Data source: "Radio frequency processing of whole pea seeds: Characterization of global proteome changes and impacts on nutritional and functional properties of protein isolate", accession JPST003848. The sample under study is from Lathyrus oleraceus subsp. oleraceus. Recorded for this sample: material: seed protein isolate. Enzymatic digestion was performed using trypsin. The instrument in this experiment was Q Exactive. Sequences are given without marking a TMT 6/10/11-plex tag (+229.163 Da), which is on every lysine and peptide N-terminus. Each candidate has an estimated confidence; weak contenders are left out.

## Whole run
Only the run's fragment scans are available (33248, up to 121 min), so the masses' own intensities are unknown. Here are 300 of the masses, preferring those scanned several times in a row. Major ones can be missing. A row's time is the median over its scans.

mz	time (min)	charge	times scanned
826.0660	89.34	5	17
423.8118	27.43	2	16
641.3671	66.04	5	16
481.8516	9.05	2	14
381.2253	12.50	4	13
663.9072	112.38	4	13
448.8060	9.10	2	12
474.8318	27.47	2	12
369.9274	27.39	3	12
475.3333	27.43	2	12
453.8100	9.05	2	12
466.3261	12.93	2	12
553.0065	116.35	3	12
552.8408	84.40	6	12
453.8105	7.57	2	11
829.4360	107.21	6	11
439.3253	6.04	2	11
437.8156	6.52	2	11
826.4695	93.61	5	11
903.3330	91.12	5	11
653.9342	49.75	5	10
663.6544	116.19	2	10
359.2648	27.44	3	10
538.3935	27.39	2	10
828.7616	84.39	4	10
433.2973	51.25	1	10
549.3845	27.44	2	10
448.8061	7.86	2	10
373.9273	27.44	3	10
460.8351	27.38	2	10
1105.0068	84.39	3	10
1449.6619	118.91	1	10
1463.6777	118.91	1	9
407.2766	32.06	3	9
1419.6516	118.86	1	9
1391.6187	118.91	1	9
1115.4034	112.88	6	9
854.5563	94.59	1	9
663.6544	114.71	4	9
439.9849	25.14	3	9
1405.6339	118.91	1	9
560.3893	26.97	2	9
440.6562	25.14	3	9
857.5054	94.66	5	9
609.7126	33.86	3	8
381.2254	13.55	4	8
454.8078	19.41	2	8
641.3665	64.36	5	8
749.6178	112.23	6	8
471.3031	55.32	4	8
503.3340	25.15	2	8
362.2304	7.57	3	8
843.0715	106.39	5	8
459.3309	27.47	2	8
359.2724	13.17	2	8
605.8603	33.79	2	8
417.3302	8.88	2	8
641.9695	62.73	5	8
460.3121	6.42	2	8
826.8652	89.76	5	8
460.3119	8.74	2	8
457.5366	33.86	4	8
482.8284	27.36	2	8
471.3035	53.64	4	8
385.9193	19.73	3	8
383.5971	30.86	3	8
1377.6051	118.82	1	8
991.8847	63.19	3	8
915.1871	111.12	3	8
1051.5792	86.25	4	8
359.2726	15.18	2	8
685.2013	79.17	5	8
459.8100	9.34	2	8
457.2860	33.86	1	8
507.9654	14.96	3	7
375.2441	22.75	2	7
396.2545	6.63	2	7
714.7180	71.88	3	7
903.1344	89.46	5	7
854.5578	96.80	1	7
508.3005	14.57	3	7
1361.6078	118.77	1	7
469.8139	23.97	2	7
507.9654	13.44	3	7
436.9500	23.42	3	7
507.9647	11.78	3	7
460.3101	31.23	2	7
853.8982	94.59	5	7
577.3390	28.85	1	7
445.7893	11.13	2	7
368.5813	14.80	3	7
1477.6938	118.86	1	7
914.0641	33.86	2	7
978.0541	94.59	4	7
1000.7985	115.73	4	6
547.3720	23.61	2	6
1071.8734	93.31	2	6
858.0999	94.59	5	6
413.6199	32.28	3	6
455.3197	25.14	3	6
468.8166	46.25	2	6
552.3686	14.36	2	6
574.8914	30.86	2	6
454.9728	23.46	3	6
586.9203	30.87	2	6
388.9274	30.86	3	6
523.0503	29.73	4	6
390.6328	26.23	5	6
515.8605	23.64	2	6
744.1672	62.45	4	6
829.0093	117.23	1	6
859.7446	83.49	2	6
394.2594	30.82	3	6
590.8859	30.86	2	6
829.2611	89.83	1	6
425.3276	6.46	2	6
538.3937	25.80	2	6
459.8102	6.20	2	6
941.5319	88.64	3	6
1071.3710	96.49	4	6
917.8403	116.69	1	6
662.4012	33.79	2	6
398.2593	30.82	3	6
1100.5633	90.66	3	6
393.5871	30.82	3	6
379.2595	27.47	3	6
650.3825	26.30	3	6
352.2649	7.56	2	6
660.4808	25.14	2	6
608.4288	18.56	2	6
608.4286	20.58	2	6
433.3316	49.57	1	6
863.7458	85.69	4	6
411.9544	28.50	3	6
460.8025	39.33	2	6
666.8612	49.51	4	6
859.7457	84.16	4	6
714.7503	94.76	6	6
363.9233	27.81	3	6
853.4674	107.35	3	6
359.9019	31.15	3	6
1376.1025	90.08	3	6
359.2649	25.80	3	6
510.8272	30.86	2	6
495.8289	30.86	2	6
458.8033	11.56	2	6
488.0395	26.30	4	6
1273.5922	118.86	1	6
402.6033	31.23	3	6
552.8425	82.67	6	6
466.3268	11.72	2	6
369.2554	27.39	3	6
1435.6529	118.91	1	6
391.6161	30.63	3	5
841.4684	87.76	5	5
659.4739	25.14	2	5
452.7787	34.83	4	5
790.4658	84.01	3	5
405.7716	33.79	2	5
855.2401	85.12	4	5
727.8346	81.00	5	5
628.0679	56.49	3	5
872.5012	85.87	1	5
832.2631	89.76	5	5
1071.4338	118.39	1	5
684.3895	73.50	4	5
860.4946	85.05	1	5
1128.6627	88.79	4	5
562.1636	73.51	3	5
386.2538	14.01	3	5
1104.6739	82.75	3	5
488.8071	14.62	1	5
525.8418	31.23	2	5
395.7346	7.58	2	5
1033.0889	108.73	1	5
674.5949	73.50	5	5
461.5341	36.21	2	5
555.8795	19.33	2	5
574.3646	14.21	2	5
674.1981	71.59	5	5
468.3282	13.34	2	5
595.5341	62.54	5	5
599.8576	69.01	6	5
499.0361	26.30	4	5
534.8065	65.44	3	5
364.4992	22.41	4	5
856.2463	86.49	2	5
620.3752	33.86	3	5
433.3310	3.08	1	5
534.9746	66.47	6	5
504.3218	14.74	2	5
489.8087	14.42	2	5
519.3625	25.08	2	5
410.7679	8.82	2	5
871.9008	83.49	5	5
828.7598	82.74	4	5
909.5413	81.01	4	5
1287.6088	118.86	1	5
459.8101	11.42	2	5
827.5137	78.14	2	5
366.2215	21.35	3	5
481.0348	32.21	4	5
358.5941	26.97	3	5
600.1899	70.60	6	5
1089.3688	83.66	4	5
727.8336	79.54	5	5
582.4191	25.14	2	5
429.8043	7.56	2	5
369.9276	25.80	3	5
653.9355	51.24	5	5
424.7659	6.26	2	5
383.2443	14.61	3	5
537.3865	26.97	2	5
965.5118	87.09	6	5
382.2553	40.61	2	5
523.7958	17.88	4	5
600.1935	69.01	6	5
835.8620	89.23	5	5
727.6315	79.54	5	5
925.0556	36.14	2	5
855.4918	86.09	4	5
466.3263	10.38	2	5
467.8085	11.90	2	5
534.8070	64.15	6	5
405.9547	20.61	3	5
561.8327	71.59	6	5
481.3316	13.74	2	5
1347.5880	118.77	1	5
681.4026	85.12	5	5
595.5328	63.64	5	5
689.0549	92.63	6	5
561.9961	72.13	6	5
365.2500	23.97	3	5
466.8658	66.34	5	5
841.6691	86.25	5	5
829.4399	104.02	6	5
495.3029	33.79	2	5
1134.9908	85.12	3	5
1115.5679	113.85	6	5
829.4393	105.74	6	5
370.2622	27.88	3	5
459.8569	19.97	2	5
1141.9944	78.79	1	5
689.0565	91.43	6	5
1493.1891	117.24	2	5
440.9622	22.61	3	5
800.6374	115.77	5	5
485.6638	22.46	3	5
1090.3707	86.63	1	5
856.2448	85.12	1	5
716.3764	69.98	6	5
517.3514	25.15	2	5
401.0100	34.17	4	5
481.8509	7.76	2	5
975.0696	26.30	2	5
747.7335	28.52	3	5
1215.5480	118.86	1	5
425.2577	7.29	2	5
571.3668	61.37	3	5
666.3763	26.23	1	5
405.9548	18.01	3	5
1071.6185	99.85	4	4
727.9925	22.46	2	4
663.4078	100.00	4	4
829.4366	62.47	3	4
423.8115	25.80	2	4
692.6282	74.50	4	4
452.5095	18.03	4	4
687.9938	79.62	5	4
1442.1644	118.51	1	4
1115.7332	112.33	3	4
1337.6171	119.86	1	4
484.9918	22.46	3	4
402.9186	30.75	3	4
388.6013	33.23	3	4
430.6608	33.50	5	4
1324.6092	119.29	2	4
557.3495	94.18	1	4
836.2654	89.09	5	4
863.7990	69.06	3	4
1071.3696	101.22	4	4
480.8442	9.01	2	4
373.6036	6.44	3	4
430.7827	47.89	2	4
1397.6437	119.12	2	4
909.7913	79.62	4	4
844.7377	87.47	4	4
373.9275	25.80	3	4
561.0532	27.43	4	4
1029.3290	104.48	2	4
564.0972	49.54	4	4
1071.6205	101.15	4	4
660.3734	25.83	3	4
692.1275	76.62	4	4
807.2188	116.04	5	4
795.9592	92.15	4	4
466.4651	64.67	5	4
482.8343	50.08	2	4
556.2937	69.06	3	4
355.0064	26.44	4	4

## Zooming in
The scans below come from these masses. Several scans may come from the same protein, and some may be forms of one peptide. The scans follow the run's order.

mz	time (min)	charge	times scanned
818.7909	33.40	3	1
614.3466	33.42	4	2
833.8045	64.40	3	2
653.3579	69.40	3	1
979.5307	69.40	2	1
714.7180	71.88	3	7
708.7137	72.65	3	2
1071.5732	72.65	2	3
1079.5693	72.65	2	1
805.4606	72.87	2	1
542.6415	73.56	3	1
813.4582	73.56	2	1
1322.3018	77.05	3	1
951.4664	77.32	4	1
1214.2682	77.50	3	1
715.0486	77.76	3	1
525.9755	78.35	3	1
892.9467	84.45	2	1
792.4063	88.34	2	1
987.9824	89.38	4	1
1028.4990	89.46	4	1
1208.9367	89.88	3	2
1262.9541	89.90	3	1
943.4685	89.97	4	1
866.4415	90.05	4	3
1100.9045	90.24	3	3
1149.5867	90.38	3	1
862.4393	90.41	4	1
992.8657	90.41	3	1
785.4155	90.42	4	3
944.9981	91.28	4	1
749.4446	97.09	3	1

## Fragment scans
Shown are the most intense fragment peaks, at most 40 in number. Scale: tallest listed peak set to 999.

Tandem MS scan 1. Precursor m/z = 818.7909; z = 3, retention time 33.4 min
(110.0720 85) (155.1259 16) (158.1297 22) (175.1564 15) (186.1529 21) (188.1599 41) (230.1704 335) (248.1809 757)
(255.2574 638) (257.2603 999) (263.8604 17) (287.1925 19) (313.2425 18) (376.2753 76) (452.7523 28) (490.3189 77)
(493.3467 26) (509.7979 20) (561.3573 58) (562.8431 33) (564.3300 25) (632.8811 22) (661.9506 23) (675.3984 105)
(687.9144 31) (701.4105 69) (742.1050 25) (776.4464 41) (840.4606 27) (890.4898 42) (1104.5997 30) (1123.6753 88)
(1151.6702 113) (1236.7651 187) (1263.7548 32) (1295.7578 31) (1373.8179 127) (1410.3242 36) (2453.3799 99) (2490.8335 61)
Matches:
1. TKGSMSTIHYNTNANK, probability 0.99
Marked peaks: whole tag = 230.1704 | y4 = 675.3984 | imm(H) = 110.0720 | y2 = 490.3189 | y1 = 376.2753 | y3 = 561.3573 | y6 = 890.4898 | y5 = 776.4464

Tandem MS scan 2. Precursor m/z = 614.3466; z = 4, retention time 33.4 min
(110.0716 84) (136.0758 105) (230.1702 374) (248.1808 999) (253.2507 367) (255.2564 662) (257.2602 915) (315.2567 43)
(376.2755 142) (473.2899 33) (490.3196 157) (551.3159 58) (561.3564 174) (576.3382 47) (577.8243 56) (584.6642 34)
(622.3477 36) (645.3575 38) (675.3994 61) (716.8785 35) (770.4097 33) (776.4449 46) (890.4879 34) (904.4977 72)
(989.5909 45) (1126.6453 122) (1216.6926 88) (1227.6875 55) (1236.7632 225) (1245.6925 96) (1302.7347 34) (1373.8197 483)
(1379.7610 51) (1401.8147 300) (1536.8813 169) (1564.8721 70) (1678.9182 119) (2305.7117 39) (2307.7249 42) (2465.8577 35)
Same neutral mass as scan 1, in a different charge state and at about the same time. Shared peaks include that scan's y1, y2, y3, y4, y5 and y6.
Matches:
1. TKGSMSTIHYNTNANK, probability 0.90
Marked peaks: whole tag = 230.1702 | b9 = 1401.8147 | y3 = 561.3564 | y2 = 490.3196 | y1 = 376.2755 | b11 = 1678.9182 | imm(Y) = 136.0758 | imm(H) = 110.0716 | b10 = 1564.8721 | y4 = 675.3994 | b7^2+ = 576.3382 | y5 = 776.4449 | y6 = 890.4879 | y2-NH3 = 473.2899

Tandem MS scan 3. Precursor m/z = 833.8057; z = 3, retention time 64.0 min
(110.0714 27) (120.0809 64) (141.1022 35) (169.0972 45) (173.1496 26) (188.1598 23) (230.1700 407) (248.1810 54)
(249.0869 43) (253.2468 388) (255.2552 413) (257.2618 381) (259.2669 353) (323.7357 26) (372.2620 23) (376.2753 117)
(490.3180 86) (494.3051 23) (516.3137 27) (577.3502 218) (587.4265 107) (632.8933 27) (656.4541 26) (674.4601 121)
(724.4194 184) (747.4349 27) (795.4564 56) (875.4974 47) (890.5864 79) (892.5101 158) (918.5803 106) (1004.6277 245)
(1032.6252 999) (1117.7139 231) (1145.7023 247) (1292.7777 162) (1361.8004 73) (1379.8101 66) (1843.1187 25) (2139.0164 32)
Matches:
1. KSPFNIFSNNPAFSNK, probability 0.99
Marked peaks: b5 = 1032.6252 | whole tag = 230.1700 | b6 = 1145.7023 | a5 = 1004.6277 | a6 = 1117.7139 | y3 = 577.3502 | y4 = 724.4194 | b7 = 1292.7777 | y6 = 892.5101 | b2 = 674.4601 | y1 = 376.2753 | b1 = 587.4265 | b4 = 918.5803 | y2 = 490.3180 | a4 = 890.5864 | b8-H2O = 1361.8004 | b8 = 1379.8101 | imm(F) = 120.0809 | y5 = 795.4564 | int PA = 169.0972 | int PA-CO = 141.1022 | b9^2+ = 747.4349 | b2-H2O = 656.4541

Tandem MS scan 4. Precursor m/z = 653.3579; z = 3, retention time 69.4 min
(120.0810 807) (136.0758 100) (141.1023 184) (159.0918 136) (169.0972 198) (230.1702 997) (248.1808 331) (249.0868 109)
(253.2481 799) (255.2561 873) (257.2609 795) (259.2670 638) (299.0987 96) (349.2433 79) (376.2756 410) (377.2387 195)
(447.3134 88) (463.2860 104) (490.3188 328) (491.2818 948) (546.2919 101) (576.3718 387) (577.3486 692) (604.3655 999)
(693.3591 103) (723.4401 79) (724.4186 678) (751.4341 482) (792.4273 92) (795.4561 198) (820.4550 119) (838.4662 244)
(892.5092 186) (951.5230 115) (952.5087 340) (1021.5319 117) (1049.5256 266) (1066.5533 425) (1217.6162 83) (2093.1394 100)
Relative to scan 3, this peptide measures about 541.34 Da lighter. The peaks in common include scan 3's y1, y2, y3, y4, y5 and y6. Shifted by that mass: scan 3's b4 to 377.2387 (b1 here), b5 to 491.2818 (b2 here), b6 to 604.3655 (b3 here), b7 to 751.4341 (b4 here), b8 to 838.4662 (b5 here).
Matches:
1. FNIFSNNPAFSNK, probability 0.99
Marked peaks: b3 = 604.3655 | whole tag = 230.1702 | b2 = 491.2818 | imm(F) = 120.0810 | y3 = 577.3486 | y4 = 724.4186 | b4 = 751.4341 | b7 = 1066.5533 | y1 = 376.2756 | a3 = 576.3718 | b6 = 952.5087 | y2 = 490.3188 | b7-NH3 = 1049.5256 | b5 = 838.4662 | y5 = 795.4561 | int PA = 169.0972 | b1 = 377.2387 | y6 = 892.5092 | int PA-CO = 141.1023 | b5-H2O = 820.4550 | a2 = 463.2860 | b9-NH3 = 1217.6162 | a4 = 723.4401 | a1 = 349.2433

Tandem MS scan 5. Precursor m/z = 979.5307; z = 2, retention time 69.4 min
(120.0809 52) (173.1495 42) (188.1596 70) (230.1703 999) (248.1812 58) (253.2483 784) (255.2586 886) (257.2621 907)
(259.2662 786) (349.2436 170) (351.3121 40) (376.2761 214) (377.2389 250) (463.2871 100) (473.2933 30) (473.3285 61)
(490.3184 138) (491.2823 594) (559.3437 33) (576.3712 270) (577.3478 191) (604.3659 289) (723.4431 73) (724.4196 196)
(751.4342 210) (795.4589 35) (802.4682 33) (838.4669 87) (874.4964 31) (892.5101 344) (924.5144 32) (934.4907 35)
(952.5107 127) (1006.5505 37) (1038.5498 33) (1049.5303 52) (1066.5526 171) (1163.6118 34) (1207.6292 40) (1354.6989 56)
The same neutral mass as scan 4, in a different charge state and at about the same time. Shared peaks include that scan's b6, b7, y1, y2, y3, y4, y5 and y6.
Matches:
1. FNIFSNNPAFSNK, probability 0.99
Marked peaks: whole tag = 230.1703 | b2 = 491.2823 | y6 = 892.5101 | b3 = 604.3659 | a3 = 576.3712 | b1 = 377.2389 | y1 = 376.2761 | b4 = 751.4342 | y4 = 724.4196 | y3 = 577.3478 | b7 = 1066.5526 | a1 = 349.2436 | y2 = 490.3184 | b6 = 952.5107 | a2 = 463.2871 | b5 = 838.4669 | a4 = 723.4431 | y10 = 1354.6989 | imm(F) = 120.0809 | b7-NH3 = 1049.5303 | y9 = 1207.6292 | y7 = 1006.5505 | b6-H2O = 934.4907 | y5 = 795.4589 | b8 = 1163.6118 | y3-H2O = 559.3437 | a6 = 924.5144 | y6-H2O = 874.4964 | y2-NH3 = 473.2933

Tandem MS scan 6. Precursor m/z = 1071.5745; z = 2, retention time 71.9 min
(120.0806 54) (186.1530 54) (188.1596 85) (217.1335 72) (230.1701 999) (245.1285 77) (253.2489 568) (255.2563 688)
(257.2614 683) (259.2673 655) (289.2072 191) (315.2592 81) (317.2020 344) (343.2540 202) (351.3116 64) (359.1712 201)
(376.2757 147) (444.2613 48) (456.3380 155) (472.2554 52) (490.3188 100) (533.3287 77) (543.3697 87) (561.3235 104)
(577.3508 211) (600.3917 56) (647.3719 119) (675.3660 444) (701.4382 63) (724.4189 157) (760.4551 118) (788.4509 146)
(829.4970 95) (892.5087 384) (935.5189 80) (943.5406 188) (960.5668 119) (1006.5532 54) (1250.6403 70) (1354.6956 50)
Relative to scan 4, the neutral mass is about 184.08 Da heavier. Shared peaks include scan 4's y1, y2, y3, y4 and y6. Shifted by that mass: that scan's b1 to 561.3235 (b3 here), b2 to 675.3660 (b4 here), b3 to 788.4509 (b5 here), b4 to 935.5189 (b6 here), b7 to 1250.6403 (b9 here).
Matches:
1. SPFNIFSNNPAFSNK, probability 0.99
Marked peaks: whole tag = 230.1701 | b4 = 675.3660 | y6 = 892.5087 | b1 = 317.2020 | y3 = 577.3508 | int PFN = 359.1712 | a1 = 289.2072 | y4 = 724.4189 | y1 = 376.2757 | b5 = 788.4509 | a4 = 647.3719 | a5 = 760.4551 | b3 = 561.3235 | y2 = 490.3188 | b6 = 935.5189 | a3 = 533.3287 | b9 = 1250.6403 | imm(F) = 120.0806 | y7 = 1006.5532 | int PFNI = 472.2554 | y10 = 1354.6956

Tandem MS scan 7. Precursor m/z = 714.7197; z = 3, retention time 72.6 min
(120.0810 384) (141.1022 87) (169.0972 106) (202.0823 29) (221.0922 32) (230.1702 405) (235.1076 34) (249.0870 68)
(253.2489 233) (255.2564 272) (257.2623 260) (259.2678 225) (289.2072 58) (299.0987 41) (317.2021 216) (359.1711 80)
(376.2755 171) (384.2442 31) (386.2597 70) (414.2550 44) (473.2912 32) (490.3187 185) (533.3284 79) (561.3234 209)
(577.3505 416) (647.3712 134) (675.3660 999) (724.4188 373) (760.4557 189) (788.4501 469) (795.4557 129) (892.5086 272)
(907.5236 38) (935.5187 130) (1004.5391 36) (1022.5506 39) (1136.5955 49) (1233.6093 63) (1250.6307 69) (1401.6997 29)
The same neutral mass as scan 6, in a different charge state. The peaks in common include that scan's b5, b6, b9, y1, y2, y3, y4 and y6.
Matches:
1. SPFNIFSNNPAFSNK, probability 0.99
Marked peaks: b4 = 675.3660 | b5 = 788.4501 | y3 = 577.3505 | whole tag = 230.1702 | imm(F) = 120.0810 | y4 = 724.4188 | y6 = 892.5086 | b1 = 317.2021 | b3 = 561.3234 | a5 = 760.4557 | y2 = 490.3187 | y1 = 376.2755 | a4 = 647.3712 | b6 = 935.5187 | y5 = 795.4557 | int PA = 169.0972 | int PA-CO = 141.1022 | int PFN = 359.1711 | a3 = 533.3284 | a2 = 386.2597 | b9 = 1250.6307 | b9-NH3 = 1233.6093 | a1 = 289.2072 | b8 = 1136.5955 | b2 = 414.2550 | b7 = 1022.5506 | a6 = 907.5236 | b7-H2O = 1004.5391 | int FS = 235.1076 | y2-NH3 = 473.2912 | b11-NH3 = 1401.6997 | int SN = 202.0823

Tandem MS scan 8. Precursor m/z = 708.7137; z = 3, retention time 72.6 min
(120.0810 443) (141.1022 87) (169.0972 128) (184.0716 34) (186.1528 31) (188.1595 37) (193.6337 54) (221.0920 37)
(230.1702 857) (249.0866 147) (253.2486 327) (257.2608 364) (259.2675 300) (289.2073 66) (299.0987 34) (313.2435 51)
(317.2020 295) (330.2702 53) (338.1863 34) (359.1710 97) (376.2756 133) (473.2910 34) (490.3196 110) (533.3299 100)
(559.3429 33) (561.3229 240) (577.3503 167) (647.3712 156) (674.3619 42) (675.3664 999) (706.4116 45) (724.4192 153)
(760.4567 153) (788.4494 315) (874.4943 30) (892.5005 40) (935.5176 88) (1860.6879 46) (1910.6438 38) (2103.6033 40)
Matches: no peptide assigned

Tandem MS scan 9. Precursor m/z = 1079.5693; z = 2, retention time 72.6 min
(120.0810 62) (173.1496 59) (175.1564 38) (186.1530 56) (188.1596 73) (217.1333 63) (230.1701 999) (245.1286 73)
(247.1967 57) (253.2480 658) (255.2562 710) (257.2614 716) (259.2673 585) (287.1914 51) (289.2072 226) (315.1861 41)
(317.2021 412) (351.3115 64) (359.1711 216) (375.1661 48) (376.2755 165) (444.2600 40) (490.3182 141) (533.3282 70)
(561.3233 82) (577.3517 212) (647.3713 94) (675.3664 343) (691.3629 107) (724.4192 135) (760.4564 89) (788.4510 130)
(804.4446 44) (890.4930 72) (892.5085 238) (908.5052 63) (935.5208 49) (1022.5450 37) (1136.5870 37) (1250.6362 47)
Relative to scan 7, this peptide measures about 15.99 Da heavier. Recurring here: that scan's b6, b7, b8, b9, y1, y2, y3 and y4. Shifted by that mass: scan 7's y6 to 908.5052.
Matches:
1. SPFNIFSNNP(ox)AFSNK, probability 0.75
Marked peaks: whole tag = 230.1701 | b1 = 317.2021 | b4 = 675.3664 | a1 = 289.2072 | int PFN = 359.1711 | y3 = 577.3517 | y1 = 376.2755 | y2 = 490.3182 | y4 = 724.4192 | b5 = 788.4510 | a4 = 647.3713 | a5 = 760.4564 | b3 = 561.3233 | y6-H2O = 890.4930 | a3 = 533.3282 | y6 = 908.5052 | imm(F) = 120.0810 | b6 = 935.5208 | b9 = 1250.6362 | b8 = 1136.5870 | b7 = 1022.5450

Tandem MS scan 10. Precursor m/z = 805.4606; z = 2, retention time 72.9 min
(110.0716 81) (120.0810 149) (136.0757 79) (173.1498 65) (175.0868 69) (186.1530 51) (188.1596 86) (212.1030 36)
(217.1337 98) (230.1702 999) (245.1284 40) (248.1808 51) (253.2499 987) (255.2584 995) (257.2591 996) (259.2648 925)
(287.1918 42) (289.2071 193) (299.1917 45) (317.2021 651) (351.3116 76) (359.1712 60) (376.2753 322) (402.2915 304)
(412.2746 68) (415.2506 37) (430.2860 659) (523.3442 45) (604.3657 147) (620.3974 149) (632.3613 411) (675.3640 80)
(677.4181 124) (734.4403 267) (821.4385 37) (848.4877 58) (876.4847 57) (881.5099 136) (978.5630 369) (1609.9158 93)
Matches:
1. SLW(ox)PFGGPFK, probability 0.90
Marked peaks: whole tag = 230.1702 | b2 = 430.2860 | b1 = 317.2021 | b3 = 632.3613 | y7 = 978.5630 | y1 = 376.2753 | a2 = 402.2915 | y5 = 734.4403 | a1 = 289.2071 | y3 = 620.3974 | imm(F) = 120.0810 | a3 = 604.3657 | y6 = 881.5099 | y4 = 677.4181 | precursor = 1609.9158 | b2-H2O = 412.2746 | int PFGG = 359.1712 | a5 = 848.4877 | b5 = 876.4847 | y2 = 523.3442 | int GGP = 212.1030

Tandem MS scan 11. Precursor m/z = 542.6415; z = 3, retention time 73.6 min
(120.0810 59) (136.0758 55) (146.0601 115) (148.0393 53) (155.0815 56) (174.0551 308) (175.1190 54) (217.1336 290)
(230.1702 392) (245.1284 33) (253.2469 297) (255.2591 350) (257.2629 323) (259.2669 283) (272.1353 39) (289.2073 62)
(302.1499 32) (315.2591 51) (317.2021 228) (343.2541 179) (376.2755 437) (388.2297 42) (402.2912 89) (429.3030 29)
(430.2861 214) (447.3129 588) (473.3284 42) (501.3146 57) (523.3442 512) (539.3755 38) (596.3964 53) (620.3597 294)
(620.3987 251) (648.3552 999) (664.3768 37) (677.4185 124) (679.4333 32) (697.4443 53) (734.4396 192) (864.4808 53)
Against scan 10, the neutral mass is about 16.00 Da heavier. Recurring here: scan 10's b1, b2, y1, y2, y3, y4 and y5. Moved by the same mass: that scan's b3 to 648.3552.
Matches:
1. SLW(diox)PFGGPFK, probability 0.90
Marked peaks: b3 = 648.3552 | y2 = 523.3442 | y1 = 376.2755 | whole tag = 230.1702 | a3 = 620.3597 | int PF-CO = 217.1336 | y3 = 620.3987 | b1 = 317.2021 | b2 = 430.2861 | y5 = 734.4396 | y4 = 677.4185 | a2 = 402.2912 | a1 = 289.2073 | imm(F) = 120.0810 | int GP = 155.0815 | y6-NH3 = 864.4808 | int PF = 245.1284 | int PFG = 302.1499

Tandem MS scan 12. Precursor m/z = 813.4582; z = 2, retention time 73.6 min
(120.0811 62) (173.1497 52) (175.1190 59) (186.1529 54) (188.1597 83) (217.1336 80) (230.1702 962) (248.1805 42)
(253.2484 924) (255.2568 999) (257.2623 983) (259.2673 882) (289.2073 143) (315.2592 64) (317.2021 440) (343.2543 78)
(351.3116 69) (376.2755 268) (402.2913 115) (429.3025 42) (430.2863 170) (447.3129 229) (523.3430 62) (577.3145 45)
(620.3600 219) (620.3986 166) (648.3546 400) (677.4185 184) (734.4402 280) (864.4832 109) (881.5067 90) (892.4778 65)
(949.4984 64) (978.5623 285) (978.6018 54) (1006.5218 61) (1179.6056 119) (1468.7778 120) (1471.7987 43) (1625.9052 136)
Same neutral mass as scan 11, at another charge and at about the same time. Recurring here: that scan's b1, b2, b3, y1, y2, y3, y4 and y5.
Matches:
1. SLW(diox)PFGGPFK, probability 0.90
Marked peaks: whole tag = 230.1702 | b1 = 317.2021 | b3 = 648.3546 | y7 = 978.5623 | y5 = 734.4402 | y1 = 376.2755 | a3 = 620.3600 | y4 = 677.4185 | b2 = 430.2863 | y3 = 620.3986 | a1 = 289.2073 | precursor = 1625.9052 | y8-NH3 = 1179.6056 | a2 = 402.2913 | y6-NH3 = 864.4832 | y6 = 881.5067 | b5 = 892.4778 | b6 = 949.4984 | y2 = 523.3430 | imm(F) = 120.0811 | b7 = 1006.5218

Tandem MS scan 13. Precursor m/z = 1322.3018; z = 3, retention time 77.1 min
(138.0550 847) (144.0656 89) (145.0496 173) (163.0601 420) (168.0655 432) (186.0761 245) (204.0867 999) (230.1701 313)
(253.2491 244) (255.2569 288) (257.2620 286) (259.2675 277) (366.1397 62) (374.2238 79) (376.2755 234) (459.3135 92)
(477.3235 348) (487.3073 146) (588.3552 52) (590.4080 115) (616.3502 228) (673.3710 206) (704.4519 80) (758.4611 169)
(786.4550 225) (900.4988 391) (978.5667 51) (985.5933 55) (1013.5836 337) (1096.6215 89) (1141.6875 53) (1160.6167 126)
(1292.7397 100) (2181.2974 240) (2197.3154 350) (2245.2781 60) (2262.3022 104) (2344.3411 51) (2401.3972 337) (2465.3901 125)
Matches:
1. SGLEGLNLM(ox)LTLAN(HexNAc2Hex8)ITK, probability 0.90
Marked peaks: oxonium HexNAc = 204.0867 | oxonium HexNAc fragment = 138.0550 | oxonium HexNAc-2H2O = 168.0655 | b7 = 900.4988 | y2 = 477.3235 | b8 = 1013.5836 | whole tag = 230.1701 | oxonium HexNAc-H2O = 186.0761 | y1 = 376.2755 | b4 = 616.3502 | b6 = 786.4550 | b5 = 673.3710 | y5-NH3 = 758.4611 | b3 = 487.3073 | b9 = 1160.6167 | Y1 = 2465.3901 | y3 = 590.4080 | Y0 = 2262.3022 | a3 = 459.3135 | b9-CH4SO = 1096.6215 | oxonium HexNAc fragment = 144.0656 | y4 = 704.4519 | b2 = 374.2238 | oxonium HexHexNAc = 366.1397 | a8 = 985.5933 | a4 = 588.3552

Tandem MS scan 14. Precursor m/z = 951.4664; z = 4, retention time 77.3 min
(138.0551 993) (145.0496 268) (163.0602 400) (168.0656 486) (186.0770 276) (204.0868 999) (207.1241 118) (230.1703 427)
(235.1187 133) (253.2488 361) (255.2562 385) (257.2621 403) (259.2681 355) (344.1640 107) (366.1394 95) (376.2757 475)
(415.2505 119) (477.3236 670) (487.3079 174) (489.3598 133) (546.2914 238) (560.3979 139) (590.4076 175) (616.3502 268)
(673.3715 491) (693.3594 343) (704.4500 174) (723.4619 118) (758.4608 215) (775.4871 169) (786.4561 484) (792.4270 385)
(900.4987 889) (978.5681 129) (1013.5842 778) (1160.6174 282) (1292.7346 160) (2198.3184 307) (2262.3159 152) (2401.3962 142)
Matches: unknown

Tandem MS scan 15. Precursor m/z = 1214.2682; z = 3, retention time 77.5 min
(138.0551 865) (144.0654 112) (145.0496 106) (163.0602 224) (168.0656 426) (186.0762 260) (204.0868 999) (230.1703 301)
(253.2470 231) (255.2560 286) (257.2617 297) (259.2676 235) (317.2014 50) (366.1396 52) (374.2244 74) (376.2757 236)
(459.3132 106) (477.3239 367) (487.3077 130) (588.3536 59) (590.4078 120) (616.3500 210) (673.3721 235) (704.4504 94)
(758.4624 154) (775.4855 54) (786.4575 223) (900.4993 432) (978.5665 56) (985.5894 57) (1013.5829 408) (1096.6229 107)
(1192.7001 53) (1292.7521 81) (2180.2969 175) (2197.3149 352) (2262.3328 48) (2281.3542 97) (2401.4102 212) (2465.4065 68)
Matches:
1. SGLEGLNLM(ox)LTLAN(HexNAc2Hex6)ITK, probability 0.90
Marked peaks: oxonium HexNAc = 204.0868 | oxonium HexNAc fragment = 138.0551 | b7 = 900.4993 | oxonium HexNAc-2H2O = 168.0656 | b8 = 1013.5829 | y2 = 477.3239 | whole tag = 230.1703 | oxonium HexNAc-H2O = 186.0762 | y1 = 376.2757 | b5 = 673.3721 | b6 = 786.4575 | b4 = 616.3500 | y5-NH3 = 758.4624 | b3 = 487.3077 | y3 = 590.4078 | oxonium HexNAc fragment = 144.0654 | b9-CH4SO = 1096.6229 | a3 = 459.3132 | y4 = 704.4504 | b2 = 374.2244 | Y1 = 2465.4065 | a4 = 588.3536 | a8 = 985.5894 | y5 = 775.4855 | oxonium HexHexNAc = 366.1396 | b1 = 317.2014 | Y0 = 2262.3328

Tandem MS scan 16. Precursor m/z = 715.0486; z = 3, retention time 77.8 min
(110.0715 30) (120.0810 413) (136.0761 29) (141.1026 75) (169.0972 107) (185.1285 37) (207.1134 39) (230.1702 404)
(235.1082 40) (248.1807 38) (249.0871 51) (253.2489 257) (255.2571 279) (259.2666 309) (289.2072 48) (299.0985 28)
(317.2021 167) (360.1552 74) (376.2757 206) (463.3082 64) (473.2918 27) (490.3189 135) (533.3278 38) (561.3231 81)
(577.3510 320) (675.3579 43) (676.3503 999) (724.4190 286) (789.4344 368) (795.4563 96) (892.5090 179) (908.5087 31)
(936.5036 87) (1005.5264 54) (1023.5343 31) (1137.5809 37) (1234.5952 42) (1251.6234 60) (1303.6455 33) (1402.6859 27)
Against scan 7, this peptide measures about 0.99 Da heavier. Recurring here: that scan's b1, b3, y1, y2, y3, y4, y5 and y6. Shifted by that mass: that scan's b4 to 676.3503, b5 to 789.4344, b6 to 936.5036, b7 to 1023.5343, b8 to 1137.5809.
Matches:
1. SPFN(deam)IFSNNPAFSNK, probability 0.99
Marked peaks: b4 = 676.3503 | imm(F) = 120.0810 | whole tag = 230.1702 | b5 = 789.4344 | y3 = 577.3510 | y4 = 724.4190 | y1 = 376.2757 | y6 = 892.5090 | b1 = 317.2021 | y2 = 490.3189 | int PA = 169.0972 | y5 = 795.4563 | b6 = 936.5036 | b3 = 561.3231 | int PA-CO = 141.1026 | int PFN(deam) = 360.1552 | b9 = 1251.6234 | b7-H2O = 1005.5264 | a1 = 289.2072 | b9-NH3 = 1234.5952 | int FS = 235.1082 | int FS-CO = 207.1134 | a3 = 533.3278 | b8 = 1137.5809 | b7 = 1023.5343 | a6 = 908.5087 | b11-NH3 = 1402.6859 | y2-NH3 = 473.2918

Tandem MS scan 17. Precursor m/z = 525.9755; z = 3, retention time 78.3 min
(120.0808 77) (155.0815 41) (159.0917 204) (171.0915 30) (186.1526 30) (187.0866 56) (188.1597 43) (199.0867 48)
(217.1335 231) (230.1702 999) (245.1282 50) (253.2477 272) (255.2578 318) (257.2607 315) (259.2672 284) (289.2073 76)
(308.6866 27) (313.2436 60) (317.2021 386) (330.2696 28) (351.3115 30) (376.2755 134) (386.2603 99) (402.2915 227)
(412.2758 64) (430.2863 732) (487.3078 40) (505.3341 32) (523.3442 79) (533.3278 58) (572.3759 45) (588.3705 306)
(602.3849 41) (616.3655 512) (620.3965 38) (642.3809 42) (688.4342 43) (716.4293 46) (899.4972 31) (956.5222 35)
Matches: not identified

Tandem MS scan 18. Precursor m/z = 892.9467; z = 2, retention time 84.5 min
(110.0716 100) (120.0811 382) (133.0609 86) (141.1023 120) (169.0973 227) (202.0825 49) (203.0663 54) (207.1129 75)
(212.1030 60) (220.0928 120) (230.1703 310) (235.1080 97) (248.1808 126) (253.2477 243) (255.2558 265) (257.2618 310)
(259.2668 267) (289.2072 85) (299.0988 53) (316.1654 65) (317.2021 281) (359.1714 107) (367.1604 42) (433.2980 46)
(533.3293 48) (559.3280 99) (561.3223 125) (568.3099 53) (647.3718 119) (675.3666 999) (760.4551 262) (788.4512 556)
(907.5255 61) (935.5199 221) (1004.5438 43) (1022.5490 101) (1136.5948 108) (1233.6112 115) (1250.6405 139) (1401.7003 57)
Compared with scan 6, the neutral mass is about 357.26 Da lighter. Shared peaks include scan 6's b1, b3, b4, b5, b6 and b9. Shifted by that mass: that scan's y2 to 133.0609 (y1 here), y3 to 220.0928 (y2 here), y4 to 367.1604 (y3 here).
Matches:
1. SPFNIFSNNPAFSN, probability 0.99
Marked peaks: b4 = 675.3666 | b5 = 788.4512 | imm(F) = 120.0811 | whole tag = 230.1703 | b1 = 317.2021 | a5 = 760.4551 | int PA = 169.0973 | b6 = 935.5199 | b9 = 1250.6405 | b3 = 561.3223 | int PA-CO = 141.1023 | y2 = 220.0928 | a4 = 647.3718 | b9-NH3 = 1233.6112 | b8 = 1136.5948 | int PFN = 359.1714 | b7 = 1022.5490 | int FS = 235.1080 | y1 = 133.0609 | a1 = 289.2072 | int FS-CO = 207.1129 | int PAF = 316.1654 | a6 = 907.5255 | int NP = 212.1030 | b11-NH3 = 1401.7003 | y2-NH3 = 203.0663 | y2-H2O = 202.0825 | a3 = 533.3293 | b7-H2O = 1004.5438 | y3 = 367.1604

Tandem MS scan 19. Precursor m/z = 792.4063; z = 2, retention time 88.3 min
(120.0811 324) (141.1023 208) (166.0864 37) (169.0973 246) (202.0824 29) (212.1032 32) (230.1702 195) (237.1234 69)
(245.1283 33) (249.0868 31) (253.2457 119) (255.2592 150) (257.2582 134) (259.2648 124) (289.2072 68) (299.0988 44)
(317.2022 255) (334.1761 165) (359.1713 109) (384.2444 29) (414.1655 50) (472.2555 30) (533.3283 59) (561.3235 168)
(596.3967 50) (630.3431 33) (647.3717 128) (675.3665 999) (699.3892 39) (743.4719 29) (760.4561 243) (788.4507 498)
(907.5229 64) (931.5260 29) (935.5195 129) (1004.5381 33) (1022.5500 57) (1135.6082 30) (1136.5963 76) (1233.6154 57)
Against scan 18, this peptide measures about 201.08 Da lighter. Recurring here: scan 18's b1, b3, b4, b5, b6, b7 and b8.
Matches:
1. SPFNIFSNNPAF, probability 0.99
Marked peaks: b4 = 675.3665 | b5 = 788.4507 | imm(F) = 120.0811 | b1 = 317.2022 | int PA = 169.0973 | a5 = 760.4561 | int PA-CO = 141.1023 | whole tag = 230.1702 | b3 = 561.3235 | y3 = 334.1761 | b6 = 935.5195 | a4 = 647.3717 | int PFN = 359.1713 | b8 = 1136.5963 | y2 = 237.1234 | a1 = 289.2072 | a6 = 907.5229 | a3 = 533.3283 | b7 = 1022.5500 | b9-NH3 = 1233.6154 | y1 = 166.0864 | b7-H2O = 1004.5381 | int PF = 245.1283 | int NP = 212.1032 | int PFNI = 472.2555 | int SN = 202.0824

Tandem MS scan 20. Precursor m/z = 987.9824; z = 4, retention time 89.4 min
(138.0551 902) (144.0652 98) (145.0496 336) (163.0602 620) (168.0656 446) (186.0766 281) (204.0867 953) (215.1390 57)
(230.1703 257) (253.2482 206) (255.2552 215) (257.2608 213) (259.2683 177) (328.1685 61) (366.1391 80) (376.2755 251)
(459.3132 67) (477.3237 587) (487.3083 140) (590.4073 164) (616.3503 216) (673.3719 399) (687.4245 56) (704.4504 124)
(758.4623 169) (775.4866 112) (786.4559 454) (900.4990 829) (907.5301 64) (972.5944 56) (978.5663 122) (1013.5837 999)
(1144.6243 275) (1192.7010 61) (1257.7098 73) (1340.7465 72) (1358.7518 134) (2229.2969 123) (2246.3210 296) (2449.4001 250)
Matches:
1. SGLEGLNLMLTLAN(HexNAc2Hex8)ITK, probability 0.90
Marked peaks: b8 = 1013.5837 | oxonium HexNAc = 204.0867 | oxonium HexNAc fragment = 138.0551 | b7 = 900.4990 | y2 = 477.3237 | b6 = 786.4559 | oxonium HexNAc-2H2O = 168.0656 | b5 = 673.3719 | Y0 = 2246.3210 | oxonium HexNAc-H2O = 186.0766 | b9 = 1144.6243 | whole tag = 230.1703 | y1 = 376.2755 | Y1 = 2449.4001 | b4 = 616.3503 | y5-NH3 = 758.4623 | y3 = 590.4073 | b3 = 487.3083 | b11 = 1358.7518 | y4 = 704.4504 | y5 = 775.4866 | oxonium HexNAc fragment = 144.0652 | oxonium HexHexNAc = 366.1391 | b10 = 1257.7098 | b11-H2O = 1340.7465 | a3 = 459.3132 | int LT = 215.1390 | y4-NH3 = 687.4245 | y7-NH3 = 972.5944

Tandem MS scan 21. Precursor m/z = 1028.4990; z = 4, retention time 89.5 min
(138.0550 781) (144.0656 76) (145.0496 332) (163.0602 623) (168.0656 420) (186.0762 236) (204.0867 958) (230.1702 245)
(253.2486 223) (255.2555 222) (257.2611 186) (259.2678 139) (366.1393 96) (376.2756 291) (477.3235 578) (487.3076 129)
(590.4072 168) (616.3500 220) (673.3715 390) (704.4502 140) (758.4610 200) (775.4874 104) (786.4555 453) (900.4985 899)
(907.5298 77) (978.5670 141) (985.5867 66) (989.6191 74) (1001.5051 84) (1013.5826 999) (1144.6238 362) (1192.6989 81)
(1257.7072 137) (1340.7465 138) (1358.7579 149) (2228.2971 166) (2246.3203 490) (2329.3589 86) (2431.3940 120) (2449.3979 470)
Matches:
1. SGLEGLNLMLTLAN(HexNAc2Hex9)ITK, probability 0.90
Marked peaks: b8 = 1013.5826 | oxonium HexNAc = 204.0867 | b7 = 900.4985 | oxonium HexNAc fragment = 138.0550 | y2 = 477.3235 | Y0 = 2246.3203 | Y1 = 2449.3979 | b6 = 786.4555 | oxonium HexNAc-2H2O = 168.0656 | b5 = 673.3715 | b9 = 1144.6238 | y1 = 376.2756 | whole tag = 230.1702 | oxonium HexNAc-H2O = 186.0762 | b4 = 616.3500 | y5-NH3 = 758.4610 | y3 = 590.4072 | b11 = 1358.7579 | y4 = 704.4502 | b11-H2O = 1340.7465 | b10 = 1257.7072 | b3 = 487.3076 | y5 = 775.4874 | oxonium HexHexNAc = 366.1393 | oxonium HexNAc fragment = 144.0656 | y7 = 989.6191 | a8 = 985.5867

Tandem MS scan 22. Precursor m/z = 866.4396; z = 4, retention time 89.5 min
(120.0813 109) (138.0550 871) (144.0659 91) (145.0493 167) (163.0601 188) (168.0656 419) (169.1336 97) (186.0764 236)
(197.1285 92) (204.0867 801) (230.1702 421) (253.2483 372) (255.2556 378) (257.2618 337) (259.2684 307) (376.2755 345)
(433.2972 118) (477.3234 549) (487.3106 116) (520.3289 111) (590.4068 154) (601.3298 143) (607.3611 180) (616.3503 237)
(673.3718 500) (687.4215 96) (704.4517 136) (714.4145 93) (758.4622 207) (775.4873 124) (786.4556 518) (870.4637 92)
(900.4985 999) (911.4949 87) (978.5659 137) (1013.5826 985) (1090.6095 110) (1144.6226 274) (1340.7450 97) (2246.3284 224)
Matches: none found

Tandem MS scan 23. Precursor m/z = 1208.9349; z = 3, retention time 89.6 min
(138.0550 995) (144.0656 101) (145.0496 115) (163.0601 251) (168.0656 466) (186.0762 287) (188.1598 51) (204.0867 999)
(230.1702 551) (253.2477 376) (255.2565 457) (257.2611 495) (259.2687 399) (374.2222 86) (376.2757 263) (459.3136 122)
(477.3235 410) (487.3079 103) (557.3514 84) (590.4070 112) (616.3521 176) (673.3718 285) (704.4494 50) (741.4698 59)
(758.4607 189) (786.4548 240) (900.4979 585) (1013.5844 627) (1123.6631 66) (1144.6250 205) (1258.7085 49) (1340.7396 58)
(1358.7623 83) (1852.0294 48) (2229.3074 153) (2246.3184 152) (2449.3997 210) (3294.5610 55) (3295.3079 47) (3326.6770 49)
Matches:
1. SGLEGLNLMLTLAN(HexNAc2Hex6)ITK, probability 0.90
Marked peaks: oxonium HexNAc = 204.0867 | oxonium HexNAc fragment = 138.0550 | b8 = 1013.5844 | b7 = 900.4979 | whole tag = 230.1702 | oxonium HexNAc-2H2O = 168.0656 | y2 = 477.3235 | oxonium HexNAc-H2O = 186.0762 | b5 = 673.3718 | y1 = 376.2757 | b6 = 786.4548 | Y1 = 2449.3997 | b9 = 1144.6250 | y5-NH3 = 758.4607 | b4 = 616.3521 | Y0 = 2246.3184 | a3 = 459.3136 | y3 = 590.4070 | b3 = 487.3079 | oxonium HexNAc fragment = 144.0656 | b2 = 374.2222 | b11 = 1358.7623 | Y0^2+ = 1123.6631 | b11-H2O = 1340.7396 | y4 = 704.4494

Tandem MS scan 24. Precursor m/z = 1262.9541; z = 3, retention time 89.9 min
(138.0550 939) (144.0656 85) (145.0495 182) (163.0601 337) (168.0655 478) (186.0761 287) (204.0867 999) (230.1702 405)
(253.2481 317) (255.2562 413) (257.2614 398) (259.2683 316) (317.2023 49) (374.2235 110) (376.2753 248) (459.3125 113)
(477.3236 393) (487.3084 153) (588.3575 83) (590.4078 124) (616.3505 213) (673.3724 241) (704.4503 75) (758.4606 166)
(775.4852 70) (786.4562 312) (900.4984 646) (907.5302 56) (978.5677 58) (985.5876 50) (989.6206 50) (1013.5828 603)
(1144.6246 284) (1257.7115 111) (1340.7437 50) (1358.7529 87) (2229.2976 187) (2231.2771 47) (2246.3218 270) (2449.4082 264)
Matches:
1. SGLEGLNLMLTLAN(HexNAc2Hex7)ITK, probability 0.90
Marked peaks: oxonium HexNAc = 204.0867 | oxonium HexNAc fragment = 138.0550 | b7 = 900.4984 | b8 = 1013.5828 | oxonium HexNAc-2H2O = 168.0655 | whole tag = 230.1702 | y2 = 477.3236 | b6 = 786.4562 | oxonium HexNAc-H2O = 186.0761 | b9 = 1144.6246 | Y0 = 2246.3218 | Y1 = 2449.4082 | y1 = 376.2753 | b5 = 673.3724 | b4 = 616.3505 | y5-NH3 = 758.4606 | b3 = 487.3084 | y3 = 590.4078 | a3 = 459.3125 | b10 = 1257.7115 | b2 = 374.2235 | b11 = 1358.7529 | oxonium HexNAc fragment = 144.0656 | a4 = 588.3575 | y4 = 704.4503 | y5 = 775.4852 | b11-H2O = 1340.7437 | a8 = 985.5876 | y7 = 989.6206 | b1 = 317.2023

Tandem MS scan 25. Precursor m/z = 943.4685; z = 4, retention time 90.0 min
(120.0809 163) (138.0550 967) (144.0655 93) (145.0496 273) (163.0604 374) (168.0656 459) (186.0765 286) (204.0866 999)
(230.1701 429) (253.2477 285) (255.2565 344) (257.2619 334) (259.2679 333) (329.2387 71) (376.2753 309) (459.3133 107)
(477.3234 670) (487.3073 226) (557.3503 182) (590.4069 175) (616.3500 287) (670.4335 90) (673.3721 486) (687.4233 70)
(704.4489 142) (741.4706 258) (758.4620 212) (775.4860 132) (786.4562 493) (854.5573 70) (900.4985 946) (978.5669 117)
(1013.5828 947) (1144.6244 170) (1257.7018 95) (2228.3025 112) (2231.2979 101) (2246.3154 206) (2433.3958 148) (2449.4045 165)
Matches:
1. SGLEGLNLMLTLANITK carrying about 1525 Da of N-glycan of unsettled composition, probability 0.90
Marked peaks: oxonium HexNAc = 204.0866 | oxonium HexNAc fragment = 138.0550 | b8 = 1013.5828 | b7 = 900.4985 | y2 = 477.3234 | b6 = 786.4562 | b5 = 673.3721 | oxonium HexNAc-2H2O = 168.0656 | whole tag = 230.1701 | y1 = 376.2753 | b4 = 616.3500 | oxonium HexNAc-H2O = 186.0765 | b3 = 487.3073 | y5-NH3 = 758.4620 | Y0 = 2246.3154 | y3 = 590.4069 | b9 = 1144.6244 | Y1 = 2449.4045 | y4 = 704.4489 | y5 = 775.4860 | a3 = 459.3133 | b10 = 1257.7018 | oxonium HexNAc fragment = 144.0655 | y4-NH3 = 687.4233

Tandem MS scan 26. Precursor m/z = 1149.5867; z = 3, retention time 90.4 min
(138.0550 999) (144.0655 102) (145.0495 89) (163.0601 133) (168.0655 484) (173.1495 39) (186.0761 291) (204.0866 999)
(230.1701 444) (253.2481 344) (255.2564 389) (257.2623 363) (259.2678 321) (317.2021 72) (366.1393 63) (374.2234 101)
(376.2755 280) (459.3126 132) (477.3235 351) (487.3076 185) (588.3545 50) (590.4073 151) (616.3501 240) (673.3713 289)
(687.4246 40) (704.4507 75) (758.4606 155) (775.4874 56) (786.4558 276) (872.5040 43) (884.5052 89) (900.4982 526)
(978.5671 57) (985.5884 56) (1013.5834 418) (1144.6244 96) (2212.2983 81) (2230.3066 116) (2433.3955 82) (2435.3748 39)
Matches: unknown

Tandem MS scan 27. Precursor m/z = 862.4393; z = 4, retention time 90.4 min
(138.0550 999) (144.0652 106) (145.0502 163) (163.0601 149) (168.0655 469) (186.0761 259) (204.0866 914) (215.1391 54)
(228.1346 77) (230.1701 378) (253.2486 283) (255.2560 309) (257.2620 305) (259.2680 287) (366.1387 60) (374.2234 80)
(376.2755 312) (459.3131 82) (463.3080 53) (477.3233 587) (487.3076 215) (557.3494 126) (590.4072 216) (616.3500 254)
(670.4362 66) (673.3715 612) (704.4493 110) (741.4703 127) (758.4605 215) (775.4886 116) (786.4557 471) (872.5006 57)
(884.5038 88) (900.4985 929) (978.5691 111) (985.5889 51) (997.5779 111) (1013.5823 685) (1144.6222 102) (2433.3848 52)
Matches: not identified

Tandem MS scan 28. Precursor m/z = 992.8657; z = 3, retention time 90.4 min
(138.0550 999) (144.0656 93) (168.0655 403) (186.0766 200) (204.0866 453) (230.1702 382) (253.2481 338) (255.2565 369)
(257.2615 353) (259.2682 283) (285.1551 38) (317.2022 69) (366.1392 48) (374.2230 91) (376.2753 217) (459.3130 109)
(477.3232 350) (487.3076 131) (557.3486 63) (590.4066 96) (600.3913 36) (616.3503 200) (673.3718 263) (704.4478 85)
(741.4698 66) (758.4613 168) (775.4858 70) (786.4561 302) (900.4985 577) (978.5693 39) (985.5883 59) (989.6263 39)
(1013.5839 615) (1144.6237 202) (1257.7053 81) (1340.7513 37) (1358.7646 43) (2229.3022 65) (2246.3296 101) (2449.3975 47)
Matches:
1. SGLEGLNLMLTLAN(HexNAc2Hex2)ITK, probability 0.90
Marked peaks: oxonium HexNAc fragment = 138.0550 | b8 = 1013.5839 | b7 = 900.4985 | oxonium HexNAc = 204.0866 | oxonium HexNAc-2H2O = 168.0655 | whole tag = 230.1702 | y2 = 477.3232 | b6 = 786.4561 | b5 = 673.3718 | y1 = 376.2753 | b9 = 1144.6237 | b4 = 616.3503 | oxonium HexNAc-H2O = 186.0766 | y5-NH3 = 758.4613 | b3 = 487.3076 | a3 = 459.3130 | Y0 = 2246.3296 | y3 = 590.4066 | oxonium HexNAc fragment = 144.0656 | b2 = 374.2230 | y4 = 704.4478 | b10 = 1257.7053 | y5 = 775.4858 | b1 = 317.2022 | a8 = 985.5883 | oxonium HexHexNAc = 366.1392 | Y1 = 2449.3975 | b11 = 1358.7646 | y7 = 989.6263 | int GLN = 285.1551 | b11-H2O = 1340.7513

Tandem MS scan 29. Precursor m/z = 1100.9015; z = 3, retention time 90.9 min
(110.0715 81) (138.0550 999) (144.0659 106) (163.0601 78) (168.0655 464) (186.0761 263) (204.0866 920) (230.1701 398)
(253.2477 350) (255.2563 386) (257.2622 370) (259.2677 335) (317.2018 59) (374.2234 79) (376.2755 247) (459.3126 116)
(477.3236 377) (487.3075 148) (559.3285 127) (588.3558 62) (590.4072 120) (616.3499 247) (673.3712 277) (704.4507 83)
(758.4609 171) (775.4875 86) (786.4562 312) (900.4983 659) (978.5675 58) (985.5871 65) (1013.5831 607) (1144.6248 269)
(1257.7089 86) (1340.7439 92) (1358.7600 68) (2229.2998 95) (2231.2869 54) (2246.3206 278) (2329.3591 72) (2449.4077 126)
Matches:
1. SGLEGLNLMLTLAN(HexNAc2Hex4)ITK, probability 0.90
Marked peaks: oxonium HexNAc fragment = 138.0550 | oxonium HexNAc = 204.0866 | b7 = 900.4983 | b8 = 1013.5831 | oxonium HexNAc-2H2O = 168.0655 | whole tag = 230.1701 | y2 = 477.3236 | b6 = 786.4562 | Y0 = 2246.3206 | b5 = 673.3712 | b9 = 1144.6248 | oxonium HexNAc-H2O = 186.0761 | y1 = 376.2755 | b4 = 616.3499 | y5-NH3 = 758.4609 | b3 = 487.3075 | Y1 = 2449.4077 | y3 = 590.4072 | a3 = 459.3126 | oxonium HexNAc fragment = 144.0659 | b11-H2O = 1340.7439 | b10 = 1257.7089 | y5 = 775.4875 | y4 = 704.4507 | b2 = 374.2234 | b11 = 1358.7600 | a8 = 985.5871 | a4 = 588.3558 | b1 = 317.2018

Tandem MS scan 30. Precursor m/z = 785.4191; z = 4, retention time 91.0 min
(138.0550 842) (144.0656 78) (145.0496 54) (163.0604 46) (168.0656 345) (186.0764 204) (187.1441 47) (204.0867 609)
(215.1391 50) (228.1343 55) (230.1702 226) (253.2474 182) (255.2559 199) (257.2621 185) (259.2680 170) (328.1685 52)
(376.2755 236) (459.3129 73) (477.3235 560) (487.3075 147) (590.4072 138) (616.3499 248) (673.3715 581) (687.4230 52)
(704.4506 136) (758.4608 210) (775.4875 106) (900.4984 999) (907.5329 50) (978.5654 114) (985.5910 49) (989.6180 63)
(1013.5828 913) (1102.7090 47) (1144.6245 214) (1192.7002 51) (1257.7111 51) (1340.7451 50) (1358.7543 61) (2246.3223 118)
Matches: no reliable match

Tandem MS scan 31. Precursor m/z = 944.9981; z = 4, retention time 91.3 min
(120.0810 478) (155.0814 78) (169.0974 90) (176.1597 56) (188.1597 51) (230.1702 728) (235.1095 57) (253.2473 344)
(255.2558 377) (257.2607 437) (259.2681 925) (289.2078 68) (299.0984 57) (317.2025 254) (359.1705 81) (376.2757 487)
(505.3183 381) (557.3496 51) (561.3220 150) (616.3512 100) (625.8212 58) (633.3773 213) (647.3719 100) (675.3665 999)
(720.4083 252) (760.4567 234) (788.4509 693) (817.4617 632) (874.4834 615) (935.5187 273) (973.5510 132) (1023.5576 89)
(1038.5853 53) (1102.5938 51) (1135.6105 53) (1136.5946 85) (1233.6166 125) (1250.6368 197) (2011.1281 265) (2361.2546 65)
Relative to scan 7, the neutral mass is about 1634.83 Da heavier. The peaks in common include scan 7's b1, b3, b4, b5, b6, b8, b9 and y1.
Matches:
1. SPFNIFSNNPAFSNKFGSLFEVGPSQEK, probability 0.90
Marked peaks: b4 = 675.3665 | whole tag = 230.1702 | b5 = 788.4509 | y5 = 817.4617 | y6 = 874.4834 | y1 = 376.2757 | imm(F) = 120.0810 | y2 = 505.3183 | b6 = 935.5187 | y14 = 2011.1281 | b1 = 317.2025 | y4 = 720.4083 | a5 = 760.4567 | y3 = 633.3773 | b9 = 1250.6368 | b3 = 561.3220 | y7 = 973.5510 | b9-NH3 = 1233.6166 | y3-NH3 = 616.3512 | a4 = 647.3719 | int PA = 169.0974 | b8 = 1136.5946 | int PFN = 359.1705 | int GP = 155.0814 | a1 = 289.2078 | int FS = 235.1095 | y8 = 1102.5938

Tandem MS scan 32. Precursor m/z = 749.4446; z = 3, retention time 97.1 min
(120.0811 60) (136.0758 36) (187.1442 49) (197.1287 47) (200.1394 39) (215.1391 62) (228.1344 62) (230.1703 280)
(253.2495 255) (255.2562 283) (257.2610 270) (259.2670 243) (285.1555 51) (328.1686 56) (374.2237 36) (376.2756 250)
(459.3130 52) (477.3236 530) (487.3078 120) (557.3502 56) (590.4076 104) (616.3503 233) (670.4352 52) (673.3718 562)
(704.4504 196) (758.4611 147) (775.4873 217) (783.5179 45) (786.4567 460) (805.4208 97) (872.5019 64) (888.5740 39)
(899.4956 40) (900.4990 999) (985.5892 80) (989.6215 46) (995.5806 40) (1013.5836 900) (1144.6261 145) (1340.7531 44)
Matches:
1. SGLEGLNLMLTLANITK, probability 0.99
Marked peaks: b7 = 900.4990 | b8 = 1013.5836 | b5 = 673.3718 | y2 = 477.3236 | b6 = 786.4567 | whole tag = 230.1703 | y1 = 376.2756 | b4 = 616.3503 | y5 = 775.4873 | y4 = 704.4504 | y5-NH3 = 758.4611 | b9 = 1144.6261 | b3 = 487.3078 | y3 = 590.4076 | a8 = 985.5892 | a7 = 872.5019 | int LN = 228.1344 | int LT = 215.1391 | a3 = 459.3130 | int GLN = 285.1555 | int LT-CO = 187.1442 | int LT-H2O = 197.1287 | y7 = 989.6215 | b11-H2O = 1340.7531 | b8-H2O = 995.5806 | int LN-CO = 200.1394 | y6 = 888.5740 | b2 = 374.2237

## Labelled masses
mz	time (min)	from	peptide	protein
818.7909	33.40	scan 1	TKGSMSTIHYNTNANK	p54
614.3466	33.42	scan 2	TKGSMSTIHYNTNANK	p54
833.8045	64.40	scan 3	KSPFNIFSNNPAFSNK	p54
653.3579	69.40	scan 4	FNIFSNNPAFSNK	p54
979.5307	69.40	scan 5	FNIFSNNPAFSNK	p54
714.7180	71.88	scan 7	SPFNIFSNNPAFSNK	p54
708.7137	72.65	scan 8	unlabelled	-
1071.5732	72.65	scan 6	SPFNIFSNNPAFSNK	p54
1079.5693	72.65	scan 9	SPFNIFSNNP(ox)AFSNK (uncertain)	p54, if the peptide is right
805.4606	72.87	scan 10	SLW(ox)PFGGPFK	p54
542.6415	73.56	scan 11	SLW(diox)PFGGPFK	p54
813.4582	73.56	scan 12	SLW(diox)PFGGPFK	p54
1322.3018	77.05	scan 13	SGLEGLNLM(ox)LTLAN(HexNAc2Hex8)ITK	p54
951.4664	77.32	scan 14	unlabelled	-
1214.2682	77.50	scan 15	SGLEGLNLM(ox)LTLAN(HexNAc2Hex6)ITK	p54
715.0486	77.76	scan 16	SPFN(deam)IFSNNPAFSNK	p54
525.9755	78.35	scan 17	unlabelled	-
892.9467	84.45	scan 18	SPFNIFSNNPAFSN	p54
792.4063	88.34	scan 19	SPFNIFSNNPAF	p54
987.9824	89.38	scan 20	SGLEGLNLMLTLAN(HexNAc2Hex8)ITK	p54
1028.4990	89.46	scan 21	SGLEGLNLMLTLAN(HexNAc2Hex9)ITK	p54
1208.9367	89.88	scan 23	SGLEGLNLMLTLAN(HexNAc2Hex6)ITK	p54
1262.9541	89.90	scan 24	SGLEGLNLMLTLAN(HexNAc2Hex7)ITK	p54
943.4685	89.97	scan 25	SGLEGLNLMLTLANITK plus an N-glycan near 1525 Da; its composition is open	p54
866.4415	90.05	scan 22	unlabelled	-
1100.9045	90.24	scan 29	SGLEGLNLMLTLAN(HexNAc2Hex4)ITK	p54
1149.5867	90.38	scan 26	unlabelled	-
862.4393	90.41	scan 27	unlabelled	-
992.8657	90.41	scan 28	SGLEGLNLMLTLAN(HexNAc2Hex2)ITK	p54
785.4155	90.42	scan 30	unlabelled	-
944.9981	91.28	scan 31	SPFNIFSNNPAFSNKFGSLFEVGPSQEK	p54
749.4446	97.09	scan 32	SGLEGLNLMLTLANITK	p54

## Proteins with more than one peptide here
- Scans 1, 2, 3, 4, 5, 6, 7, 10, 11, 12, 13, 15, 16, 18, 19, 20, 21, 23, 24, 25, 28, 29, 31 and 32: 9 peptides of p54 protein (p54, O49927). These scans cover residues 279-347 of its 483 residues. Scan 9 may belong here too.